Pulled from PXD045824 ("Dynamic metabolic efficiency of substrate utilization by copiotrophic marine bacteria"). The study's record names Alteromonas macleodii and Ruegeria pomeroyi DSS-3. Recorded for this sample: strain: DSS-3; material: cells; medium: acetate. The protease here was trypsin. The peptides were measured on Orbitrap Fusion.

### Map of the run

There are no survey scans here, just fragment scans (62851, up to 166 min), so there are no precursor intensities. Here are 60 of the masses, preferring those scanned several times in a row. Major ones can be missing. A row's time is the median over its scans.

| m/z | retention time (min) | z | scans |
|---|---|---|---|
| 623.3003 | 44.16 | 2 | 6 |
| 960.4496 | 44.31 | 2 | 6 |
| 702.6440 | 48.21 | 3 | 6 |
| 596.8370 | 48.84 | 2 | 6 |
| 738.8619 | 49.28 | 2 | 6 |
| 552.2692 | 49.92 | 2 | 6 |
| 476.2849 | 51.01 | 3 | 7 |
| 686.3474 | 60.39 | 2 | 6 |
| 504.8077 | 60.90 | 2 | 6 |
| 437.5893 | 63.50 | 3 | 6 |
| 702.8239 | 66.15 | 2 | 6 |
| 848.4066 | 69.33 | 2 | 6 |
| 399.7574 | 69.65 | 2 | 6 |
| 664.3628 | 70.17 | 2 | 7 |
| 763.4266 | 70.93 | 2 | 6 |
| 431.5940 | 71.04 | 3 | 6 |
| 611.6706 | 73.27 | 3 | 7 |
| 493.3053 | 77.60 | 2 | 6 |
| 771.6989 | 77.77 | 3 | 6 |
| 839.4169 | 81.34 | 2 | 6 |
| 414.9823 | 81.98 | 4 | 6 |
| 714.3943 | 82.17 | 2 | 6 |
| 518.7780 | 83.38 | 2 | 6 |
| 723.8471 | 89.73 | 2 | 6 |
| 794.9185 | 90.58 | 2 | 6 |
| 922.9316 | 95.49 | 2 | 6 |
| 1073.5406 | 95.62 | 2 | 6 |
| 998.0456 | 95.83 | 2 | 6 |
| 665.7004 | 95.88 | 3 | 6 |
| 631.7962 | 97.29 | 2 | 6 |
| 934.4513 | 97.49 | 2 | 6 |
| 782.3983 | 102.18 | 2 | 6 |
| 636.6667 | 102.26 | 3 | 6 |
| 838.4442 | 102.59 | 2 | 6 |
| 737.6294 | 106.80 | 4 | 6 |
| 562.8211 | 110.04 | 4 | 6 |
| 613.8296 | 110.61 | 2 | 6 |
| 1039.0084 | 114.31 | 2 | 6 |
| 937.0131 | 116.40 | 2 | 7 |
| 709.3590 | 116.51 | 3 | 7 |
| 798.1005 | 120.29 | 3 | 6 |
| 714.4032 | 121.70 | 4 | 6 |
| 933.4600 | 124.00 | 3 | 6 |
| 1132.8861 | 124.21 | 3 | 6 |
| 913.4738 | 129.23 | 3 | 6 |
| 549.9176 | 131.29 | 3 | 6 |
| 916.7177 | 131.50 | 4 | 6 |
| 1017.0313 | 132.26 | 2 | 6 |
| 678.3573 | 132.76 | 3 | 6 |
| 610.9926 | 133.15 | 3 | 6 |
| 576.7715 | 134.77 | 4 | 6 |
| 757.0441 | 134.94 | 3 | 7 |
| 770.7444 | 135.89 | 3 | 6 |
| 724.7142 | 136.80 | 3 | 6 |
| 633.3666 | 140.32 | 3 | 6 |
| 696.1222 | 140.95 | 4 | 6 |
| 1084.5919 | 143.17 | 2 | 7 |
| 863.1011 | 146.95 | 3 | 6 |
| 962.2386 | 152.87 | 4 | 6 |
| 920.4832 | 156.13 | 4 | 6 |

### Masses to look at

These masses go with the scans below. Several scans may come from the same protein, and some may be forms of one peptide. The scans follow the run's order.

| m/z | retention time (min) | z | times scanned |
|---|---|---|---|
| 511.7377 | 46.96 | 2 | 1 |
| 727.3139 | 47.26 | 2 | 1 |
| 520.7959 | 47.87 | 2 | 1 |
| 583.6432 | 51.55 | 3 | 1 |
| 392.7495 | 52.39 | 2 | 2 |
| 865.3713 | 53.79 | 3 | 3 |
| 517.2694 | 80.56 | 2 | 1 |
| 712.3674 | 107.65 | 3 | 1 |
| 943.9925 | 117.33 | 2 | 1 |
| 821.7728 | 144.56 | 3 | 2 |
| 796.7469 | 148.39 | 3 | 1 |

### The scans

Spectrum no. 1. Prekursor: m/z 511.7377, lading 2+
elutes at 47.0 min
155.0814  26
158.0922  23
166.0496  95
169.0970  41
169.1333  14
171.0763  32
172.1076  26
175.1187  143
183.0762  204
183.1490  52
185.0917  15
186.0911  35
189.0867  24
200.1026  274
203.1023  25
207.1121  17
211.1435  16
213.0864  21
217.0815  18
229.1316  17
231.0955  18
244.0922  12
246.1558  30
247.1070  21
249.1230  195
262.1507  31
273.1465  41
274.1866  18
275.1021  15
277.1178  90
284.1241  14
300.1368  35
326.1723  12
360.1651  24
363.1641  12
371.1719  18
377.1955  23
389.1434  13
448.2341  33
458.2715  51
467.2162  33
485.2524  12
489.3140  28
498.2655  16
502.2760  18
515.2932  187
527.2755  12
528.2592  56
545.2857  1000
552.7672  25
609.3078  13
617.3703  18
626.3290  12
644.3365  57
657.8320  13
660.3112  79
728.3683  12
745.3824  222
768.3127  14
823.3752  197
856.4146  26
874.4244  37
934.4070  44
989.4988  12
Fragment assignments:
y1 +R 175.1187
y2 +A 246.1558
y3 +M 377.1955
y4 +A 448.2341
y5 +P 545.2857
y5++ 273.1465
y6 +D 660.3112
y7 +Y 823.3752
b2 +AQ 200.1026
b3 +Y 363.1641
y1-NH3 158.0922
y2-NH3 229.1316
y5-NH3 528.2592
y8-NH3 934.4070
y8-H2O++ 467.2162
b2-NH3 183.0762
a2 172.1076
int PA 169.0970
int DP-CO 185.0917
int DP 213.0864
int DPA 284.1241
int PAM 300.1368
int PAMA 371.1719
Call: AQYDPAMAR
Reliability: near certain
Further peaks fit a co-eluting peptide: FETEGPVSR (2+, m/z 511.25): y2 262.1507, b2 277.1178, y4 458.2715, y5 515.2932, y6 644.3365, y7 745.3824, y8 874.4244

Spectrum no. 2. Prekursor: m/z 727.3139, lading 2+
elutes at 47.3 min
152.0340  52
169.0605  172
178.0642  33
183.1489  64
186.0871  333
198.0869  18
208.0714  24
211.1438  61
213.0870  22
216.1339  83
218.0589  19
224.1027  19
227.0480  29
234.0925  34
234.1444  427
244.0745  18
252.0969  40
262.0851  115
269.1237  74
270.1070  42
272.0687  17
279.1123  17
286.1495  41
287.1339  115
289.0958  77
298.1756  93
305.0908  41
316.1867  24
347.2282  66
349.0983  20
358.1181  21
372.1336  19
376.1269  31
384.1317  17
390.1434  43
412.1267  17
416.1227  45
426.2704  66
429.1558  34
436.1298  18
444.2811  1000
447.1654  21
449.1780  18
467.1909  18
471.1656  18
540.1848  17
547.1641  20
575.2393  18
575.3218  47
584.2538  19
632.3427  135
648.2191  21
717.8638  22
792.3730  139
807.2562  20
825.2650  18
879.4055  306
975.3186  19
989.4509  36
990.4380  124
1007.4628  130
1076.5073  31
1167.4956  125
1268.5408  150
Fragment assignments:
y2 +SK 234.1444
y3 +L 347.2282
y4 +P 444.2811
y5 +M 575.3218
y6 +G 632.3427
y7 +C(cam) 792.3730
y8 +S 879.4055
y9 +Q 1007.4628
y10 +C(cam) 1167.4956
y10++ 584.2538
y11 +T 1268.5408
b2 +GQ 186.0871
b3 +T 287.1339
b4 +C(cam) 447.1654
y2-H2O 216.1339
y4-H2O 426.2704
y9-H2O 989.4509
y9-NH3 990.4380
y10-H2O++ 575.2393
b2-NH3 169.0605
b3-H2O 269.1237
b3-NH3 270.1070
b4-H2O 429.1558
int PL-CO 183.1489
int PL 211.1438
int C(cam)G 218.0589
int TC(cam)-CO 234.0925
int TC(cam)-H2O 244.0745
int TC(cam) 262.0851
int C(cam)Q 289.0958
int PLS 298.1756
int SC(cam)G 305.0908
int C(cam)GM 349.0983
int C(cam)QS-H2O 358.1181
int QTC(cam)-H2O 372.1336
int C(cam)QS 376.1269
int QTC(cam) 390.1434
int SC(cam)GM 436.1298
Call: GQTC(cam)QSC(cam)GMPLSK
Reliability: near certain

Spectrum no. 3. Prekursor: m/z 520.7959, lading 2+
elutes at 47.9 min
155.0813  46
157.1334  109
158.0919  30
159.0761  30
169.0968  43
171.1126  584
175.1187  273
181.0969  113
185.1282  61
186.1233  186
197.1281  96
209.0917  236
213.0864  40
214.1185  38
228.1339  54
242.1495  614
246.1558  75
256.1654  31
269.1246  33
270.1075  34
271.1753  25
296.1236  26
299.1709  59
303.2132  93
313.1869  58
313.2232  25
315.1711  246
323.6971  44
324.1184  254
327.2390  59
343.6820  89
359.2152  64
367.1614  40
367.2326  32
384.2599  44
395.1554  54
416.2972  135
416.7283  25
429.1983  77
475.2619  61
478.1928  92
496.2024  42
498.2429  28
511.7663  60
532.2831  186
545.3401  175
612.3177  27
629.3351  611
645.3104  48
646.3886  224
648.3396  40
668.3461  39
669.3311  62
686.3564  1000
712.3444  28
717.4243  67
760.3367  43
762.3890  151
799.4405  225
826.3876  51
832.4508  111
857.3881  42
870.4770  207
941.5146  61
Fragment assignments:
y1 +R 175.1187
y5 475.2619
y6 +G 532.2831
y7 +P 629.3351
y7++ 315.1711
y8 +G 686.3564
y8++ 343.6820
y9 +L 799.4405
y10 +A 870.4770
y11 +A 941.5146
b2 +VA 171.1126
b3 +A 242.1495
y1-NH3 158.0919
y8-H2O 668.3461
y8-NH3 669.3311
int GP 155.0813
int AL-CO 157.1334
int AL 185.1282
int GGV 214.1185
int AAL 256.1654
int GPGG 269.1246
int AALG 313.1869
Call: VAALGPGGGVSR
Reliability: near certain

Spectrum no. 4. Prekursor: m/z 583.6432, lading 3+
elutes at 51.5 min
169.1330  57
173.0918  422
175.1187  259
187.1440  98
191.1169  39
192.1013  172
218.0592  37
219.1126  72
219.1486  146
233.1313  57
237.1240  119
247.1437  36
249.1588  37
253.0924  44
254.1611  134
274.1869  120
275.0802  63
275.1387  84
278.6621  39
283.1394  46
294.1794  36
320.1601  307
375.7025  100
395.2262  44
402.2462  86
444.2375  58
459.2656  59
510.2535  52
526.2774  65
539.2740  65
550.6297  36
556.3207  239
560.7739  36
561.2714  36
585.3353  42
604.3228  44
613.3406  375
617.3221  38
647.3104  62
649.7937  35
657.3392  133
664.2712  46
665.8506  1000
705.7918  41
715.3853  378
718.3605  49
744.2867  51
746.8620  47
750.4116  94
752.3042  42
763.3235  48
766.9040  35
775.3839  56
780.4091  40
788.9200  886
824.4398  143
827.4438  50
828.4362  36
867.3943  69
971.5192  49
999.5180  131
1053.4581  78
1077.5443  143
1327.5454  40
Fragment assignments:
y1 +R 175.1187
y2 +V 274.1869
y3 +Q 402.2462
y4 +G 459.2656
y5 +P 556.3207
y5++ 278.6621
y6 +G 613.3406
y7++ +H 375.7025
y10 +PTE 1077.5443
y10++ 539.2740
y11++ +R 617.3221
y12++ +P 665.8506
y13++ +V 715.3853
y14++ +F 788.9200
y15++ +A 824.4398
b2 +TA 173.0918
b3 +F 320.1601
b9 999.5180
y12-NH3++ 657.3392
y14-NH3++ 780.4091
int AF-CO 191.1169
int AF 219.1126
int FV-CO 219.1486
int FV 247.1437
int PR 254.1611
int PGQ 283.1394
int PRPTEH 718.3605
Call: TAFVPRPTEHGPGQVR
Reliability: near certain
Further peaks fit a co-eluting peptide: YTC(cam)GGC(cam)GEGYHDTFK (3+, m/z 584.56): y2 294.1794, y3 395.2262, y4 510.2535, y5 647.3104, y7 867.3943, y9 1053.4581

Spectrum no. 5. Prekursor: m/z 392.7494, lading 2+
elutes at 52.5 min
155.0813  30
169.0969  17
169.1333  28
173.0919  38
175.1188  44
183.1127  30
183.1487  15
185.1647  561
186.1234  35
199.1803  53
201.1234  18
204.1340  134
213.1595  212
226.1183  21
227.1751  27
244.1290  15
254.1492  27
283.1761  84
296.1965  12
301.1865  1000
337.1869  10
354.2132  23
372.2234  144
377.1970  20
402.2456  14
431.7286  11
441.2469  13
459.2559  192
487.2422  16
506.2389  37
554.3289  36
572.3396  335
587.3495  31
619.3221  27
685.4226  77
Fragment assignments:
y2 +GK 204.1340
y3 +P 301.1865
y4 +A 372.2234
y5 +S 459.2559
y6 +I 572.3396
y7 +L 685.4226
b2 +VL 213.1595
y2-H2O 186.1234
y3-H2O 283.1761
y4-H2O 354.2132
y5-H2O 441.2469
y6-H2O 554.3289
a2 185.1647
int PG 155.0813
int AP 169.0969
int IS-H2O 183.1127
int LI-CO 199.1803
int IS 201.1234
int APG 226.1183
int LI 227.1751
Call: VLISAPGK
Reliability: toss-up
Lower-ranked matches: VLLSAPGK (toss-up)
Leucine and isoleucine cannot be told apart here.

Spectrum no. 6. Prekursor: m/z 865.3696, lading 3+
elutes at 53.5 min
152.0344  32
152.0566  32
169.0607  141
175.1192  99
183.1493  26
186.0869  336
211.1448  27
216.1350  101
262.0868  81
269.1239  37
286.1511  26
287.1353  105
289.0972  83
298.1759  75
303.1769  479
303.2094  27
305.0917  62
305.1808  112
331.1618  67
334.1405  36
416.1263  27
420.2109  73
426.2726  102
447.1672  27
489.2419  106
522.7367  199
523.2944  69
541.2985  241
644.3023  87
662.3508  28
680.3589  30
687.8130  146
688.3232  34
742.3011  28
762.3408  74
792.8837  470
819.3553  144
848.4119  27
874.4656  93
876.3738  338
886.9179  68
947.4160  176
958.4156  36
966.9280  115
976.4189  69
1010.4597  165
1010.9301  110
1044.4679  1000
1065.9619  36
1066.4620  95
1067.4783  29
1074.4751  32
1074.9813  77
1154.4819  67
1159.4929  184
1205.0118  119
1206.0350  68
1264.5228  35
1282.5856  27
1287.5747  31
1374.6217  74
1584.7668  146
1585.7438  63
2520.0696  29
Compared with scan 2, this peptide measures about 1140.47 Da heavier. The peaks in common include scan 2's b2, b3 and b4. Shifted by that mass, divided by the ion's charge: scan 2's y2 to 1374.6217 (y15 here), y4 to 1584.7668 (y17 here), y10++ to 1154.4819 (y23++ here).
Fragment assignments:
y1 +R 175.1192
y3 +GA 303.1769
y5 +AD 489.2419
y8 +GSE 762.3408
y9 +G 819.3553
y10 +G 876.3738
y11 +A 947.4160
y12 +P 1044.4679
y12++ 522.7367
y13 +D 1159.4929
y14 +K 1287.5747
y14++ 644.3023
y15 +S 1374.6217
y15++ 687.8130
y17 +PL 1584.7668
y17++ 792.8837
y19++ +GM 886.9179
y20++ +C(cam) 966.9280
y21++ +S 1010.4597
y22++ +Q 1074.4751
y23++ +C(cam) 1154.4819
y24++ +T 1205.0118
b2 +GQ 186.0869
b3 +T 287.1353
b4 +C(cam) 447.1672
y3-NH3 286.1511
y20-NH3++ 958.4156
y22-NH3++ 1065.9619
y25-NH3 2520.0696
b2-NH3 169.0607
b3-H2O 269.1239
int PL-CO 183.1493
int PL 211.1448
int SK 216.1350
int TC(cam) 262.0868
int C(cam)Q 289.0972
int PLS 298.1759
int SC(cam)G 305.0917
int SKD 331.1618
int PLSK 426.2726
int PLSKD 541.2985
y22++ isotope 1074.9813
Call: GQTC(cam)QSC(cam)GMPLSKDPAGGGSEADGAR
Reliability: near certain

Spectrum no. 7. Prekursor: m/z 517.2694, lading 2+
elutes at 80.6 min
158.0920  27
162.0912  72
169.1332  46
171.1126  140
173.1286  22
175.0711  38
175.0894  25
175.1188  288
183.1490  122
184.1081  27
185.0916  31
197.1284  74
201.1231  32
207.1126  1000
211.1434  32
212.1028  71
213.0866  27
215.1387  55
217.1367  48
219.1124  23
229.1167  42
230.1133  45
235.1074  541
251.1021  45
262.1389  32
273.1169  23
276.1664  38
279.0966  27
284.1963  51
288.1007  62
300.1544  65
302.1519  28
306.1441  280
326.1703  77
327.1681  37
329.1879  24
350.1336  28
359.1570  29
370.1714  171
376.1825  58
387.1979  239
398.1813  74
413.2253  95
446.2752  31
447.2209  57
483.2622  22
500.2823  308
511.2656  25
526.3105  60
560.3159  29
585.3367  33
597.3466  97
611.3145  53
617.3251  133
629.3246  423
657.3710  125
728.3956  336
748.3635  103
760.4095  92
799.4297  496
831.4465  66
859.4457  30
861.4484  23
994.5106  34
Fragment assignments:
y1 +R 175.1188
y3 +PD 387.1979
y4 +I 500.2823
y5 +E 629.3246
y6 +V 728.3956
y7 +A 799.4297
b2 +SF 235.1074
b3 +A 306.1441
y1-NH3 158.0920
y2-NH3 273.1169
y3-NH3 370.1714
y5-H2O 611.3145
a2 207.1126
int AV 171.1126
int IP-CO 183.1490
int PD-CO 185.0916
int VE-CO 201.1231
int IP 211.1434
int PD 213.0866
int FA 219.1124
int VE 229.1167
int AVE 300.1544
int IPD 326.1703
int FAVE 447.2209
Call: SFAVEIPDR
Reliability: near certain
Further peaks fit a co-eluting peptide: GATPIDYAYAIHTR (3+, m/z 516.93): b3 230.1133, y2 276.1664, b4 327.1681, y3 413.2253, y4 526.3105, y5 597.3466, y6 760.4095, y7 831.4465, y8 994.5106

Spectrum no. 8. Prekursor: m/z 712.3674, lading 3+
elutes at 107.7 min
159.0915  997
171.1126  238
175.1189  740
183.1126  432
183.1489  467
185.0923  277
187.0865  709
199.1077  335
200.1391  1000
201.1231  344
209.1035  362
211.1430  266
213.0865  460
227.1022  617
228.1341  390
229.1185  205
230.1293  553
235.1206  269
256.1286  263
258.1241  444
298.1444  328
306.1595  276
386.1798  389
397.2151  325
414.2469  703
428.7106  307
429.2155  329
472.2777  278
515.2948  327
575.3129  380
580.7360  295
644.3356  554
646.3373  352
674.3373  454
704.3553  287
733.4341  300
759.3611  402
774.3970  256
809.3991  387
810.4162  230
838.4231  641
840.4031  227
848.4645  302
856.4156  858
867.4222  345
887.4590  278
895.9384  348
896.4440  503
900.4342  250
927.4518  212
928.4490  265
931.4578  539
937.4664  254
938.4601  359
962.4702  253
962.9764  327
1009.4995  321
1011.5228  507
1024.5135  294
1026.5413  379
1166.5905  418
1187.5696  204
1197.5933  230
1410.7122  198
Fragment assignments:
y1 +R 175.1189
y8 887.4590
y9 +H 1024.5135
y11 +AA 1166.5905
y18++ 962.4702
y19+++ +P 674.3373
b2 +LP 211.1430
b17-H2O++ 900.4342
a2 183.1489
y18++ isotope 962.9764
Call: LPPEAVMMVAAHNDDLIAAR as its M+1 isotope
Reliability: likely

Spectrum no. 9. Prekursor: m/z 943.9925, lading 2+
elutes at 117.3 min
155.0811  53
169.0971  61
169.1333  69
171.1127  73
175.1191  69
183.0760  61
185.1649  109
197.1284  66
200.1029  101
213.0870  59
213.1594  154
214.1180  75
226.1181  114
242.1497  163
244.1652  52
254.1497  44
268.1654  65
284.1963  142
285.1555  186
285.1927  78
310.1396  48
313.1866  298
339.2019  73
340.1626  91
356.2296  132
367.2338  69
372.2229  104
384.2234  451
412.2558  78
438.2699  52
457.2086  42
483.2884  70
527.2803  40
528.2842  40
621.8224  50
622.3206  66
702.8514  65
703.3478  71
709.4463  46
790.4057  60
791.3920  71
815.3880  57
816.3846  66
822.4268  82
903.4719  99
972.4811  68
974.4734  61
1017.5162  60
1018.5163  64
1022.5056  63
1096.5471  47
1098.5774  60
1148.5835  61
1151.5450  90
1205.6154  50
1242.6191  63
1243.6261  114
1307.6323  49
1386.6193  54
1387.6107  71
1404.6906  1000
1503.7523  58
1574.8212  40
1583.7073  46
Fragment assignments:
y1 +R 175.1191
y7 822.4268
y9 +AE 1022.5056
y10 +E 1151.5450
y12 +GV 1307.6323
y13 +P 1404.6906
y13++ 702.8514
y14 +V 1503.7523
b2 +AV 171.1127
b3 +A 242.1497
b4 +A 313.1866
b5 +A 384.2234
b6 +V 483.2884
a4 285.1927
a5 356.2296
int PG 155.0811
int VP-CO 169.1333
int VP 197.1284
int AAA 214.1180
int VPG 254.1497
int AVP 268.1654
int AAVP 339.2019
y13++ isotope 703.3478
Call: AVAAAVPGVEAEAFATAWR
Reliability: near certain

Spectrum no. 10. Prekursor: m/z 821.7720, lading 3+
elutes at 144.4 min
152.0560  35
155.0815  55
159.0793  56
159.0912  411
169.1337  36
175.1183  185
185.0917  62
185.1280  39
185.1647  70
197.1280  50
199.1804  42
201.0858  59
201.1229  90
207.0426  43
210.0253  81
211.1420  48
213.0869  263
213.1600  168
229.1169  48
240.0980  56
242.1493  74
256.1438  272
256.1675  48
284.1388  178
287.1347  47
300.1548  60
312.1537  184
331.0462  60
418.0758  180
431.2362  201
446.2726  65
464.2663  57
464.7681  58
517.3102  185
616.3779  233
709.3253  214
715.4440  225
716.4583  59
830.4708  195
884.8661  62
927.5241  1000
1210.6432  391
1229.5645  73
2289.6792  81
Fragment assignments:
y1 +R 175.1183
y4 +GLT 446.2726
y5 +A 517.3102
y6 +V 616.3779
y7 +V 715.4440
y8 +D 830.4708
y9 +P 927.5241
y9++ 464.2663
y11 +PW 1210.6432
b2 +VL 213.1600
a2 185.1647
int DP-CO 185.0917
int LD-CO 201.1229
int DP 213.0869
int LD 229.1169
int QL 242.1493
int PW-CO 256.1438
int PW 284.1388
int PDV 312.1537
imm W 159.0912
y9++ isotope 464.7681
Call: VLLNAAWEQLDPWPDVVAGLTR
Reliability: very likely

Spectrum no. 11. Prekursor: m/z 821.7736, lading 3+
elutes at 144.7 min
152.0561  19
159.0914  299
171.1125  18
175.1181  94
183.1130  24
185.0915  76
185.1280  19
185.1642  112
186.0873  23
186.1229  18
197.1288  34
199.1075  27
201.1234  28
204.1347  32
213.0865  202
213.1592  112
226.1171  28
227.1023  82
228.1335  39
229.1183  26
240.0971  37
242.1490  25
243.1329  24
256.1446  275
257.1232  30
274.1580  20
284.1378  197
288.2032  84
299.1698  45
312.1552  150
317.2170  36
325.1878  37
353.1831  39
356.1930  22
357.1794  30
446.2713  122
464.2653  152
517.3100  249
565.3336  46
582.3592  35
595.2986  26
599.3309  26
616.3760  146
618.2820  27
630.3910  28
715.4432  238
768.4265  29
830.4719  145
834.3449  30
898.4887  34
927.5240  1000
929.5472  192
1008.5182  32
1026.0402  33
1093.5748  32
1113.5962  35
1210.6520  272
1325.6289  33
Same precursor as scan 10 and at about the same time. Shared peaks include that scan's y4, y5, y6, y7, y8, y9, y9++ and y11.
Fragment assignments:
y1 +R 175.1181
y4 +GLT 446.2713
y5 +A 517.3100
y6 +V 616.3760
y7 +V 715.4432
y8 +D 830.4719
y9 +P 927.5240
y9++ 464.2653
y10 +W 1113.5962
y11 +P 1210.6520
b2 +VL 213.1592
b6 582.3592
y3-H2O++ 186.1229
b6-NH3 565.3336
b9-NH3 1008.5182
a2 185.1642
int VA 171.1125
int DP-CO 185.0915
int NA 186.0873
int LD-CO 201.1234
int DP 213.0865
int LN 228.1335
int LD 229.1183
int QL 242.1490
int PW-CO 256.1446
int NAA 257.1232
int PW 284.1378
int LNA 299.1698
int PDV 312.1552
imm W 159.0914
Call: VLLNAAWEQLDPWPDVVAGLTR
Reliability: near certain

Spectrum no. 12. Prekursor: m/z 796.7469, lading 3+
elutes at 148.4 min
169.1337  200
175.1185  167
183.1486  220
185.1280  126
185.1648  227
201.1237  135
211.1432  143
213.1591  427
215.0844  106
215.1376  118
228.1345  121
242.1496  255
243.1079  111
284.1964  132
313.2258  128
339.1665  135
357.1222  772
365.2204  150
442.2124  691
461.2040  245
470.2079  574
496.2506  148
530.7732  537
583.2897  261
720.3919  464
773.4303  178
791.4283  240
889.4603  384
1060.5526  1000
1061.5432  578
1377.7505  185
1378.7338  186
Fragment assignments: no assignments
Call: no reliable match

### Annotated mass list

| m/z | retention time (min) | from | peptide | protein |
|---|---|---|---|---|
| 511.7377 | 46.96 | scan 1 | AQYDPAMAR | (S)-2-haloacid dehalogenase (Q5LQL5) |
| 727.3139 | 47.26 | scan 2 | GQTC(cam)QSC(cam)GMPLSK | Putative zinc ribbon domain-containing protein (Q5LUU1) |
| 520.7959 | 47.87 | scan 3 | VAALGPGGGVSR | (S)-2-haloacid dehalogenase (Q5LQL5) |
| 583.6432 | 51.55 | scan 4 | TAFVPRPTEHGPGQVR | (S)-2-haloacid dehalogenase (Q5LQL5) |
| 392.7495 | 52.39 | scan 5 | VLISAPGK (I or L uncertain) | gap-1 |
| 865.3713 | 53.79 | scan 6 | GQTC(cam)QSC(cam)GMPLSKDPAGGGSEADGAR | Putative zinc ribbon domain-containing protein (Q5LUU1) |
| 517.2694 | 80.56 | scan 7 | SFAVEIPDR | (S)-2-haloacid dehalogenase (Q5LQL5) |
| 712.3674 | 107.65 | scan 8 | LPPEAVMMVAAHNDDLIAAR as its M+1 isotope (uncertain) | (S)-2-haloacid dehalogenase (Q5LQL5), if the peptide is right |
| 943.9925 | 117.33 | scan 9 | AVAAAVPGVEAEAFATAWR | (S)-2-haloacid dehalogenase (Q5LQL5) |
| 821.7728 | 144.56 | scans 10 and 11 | VLLNAAWEQLDPWPDVVAGLTR | (S)-2-haloacid dehalogenase (Q5LQL5) |
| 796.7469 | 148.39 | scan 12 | unknown | - |

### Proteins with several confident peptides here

- Scans 1, 3, 4, 7, 9, 10 and 11: 6 peptides of (S)-2-haloacid dehalogenase (SPO2473, Q5LQL5). These scans cover residues 38-65, 90-120, 202-217 and 239-250 of its 253 residues. Scan 8 may belong here too.
- Scans 2 and 6: 2 peptides of Putative zinc ribbon domain-containing protein (SPO0961, Q5LUU1). These scans cover residues 2-27 of its 85 residues.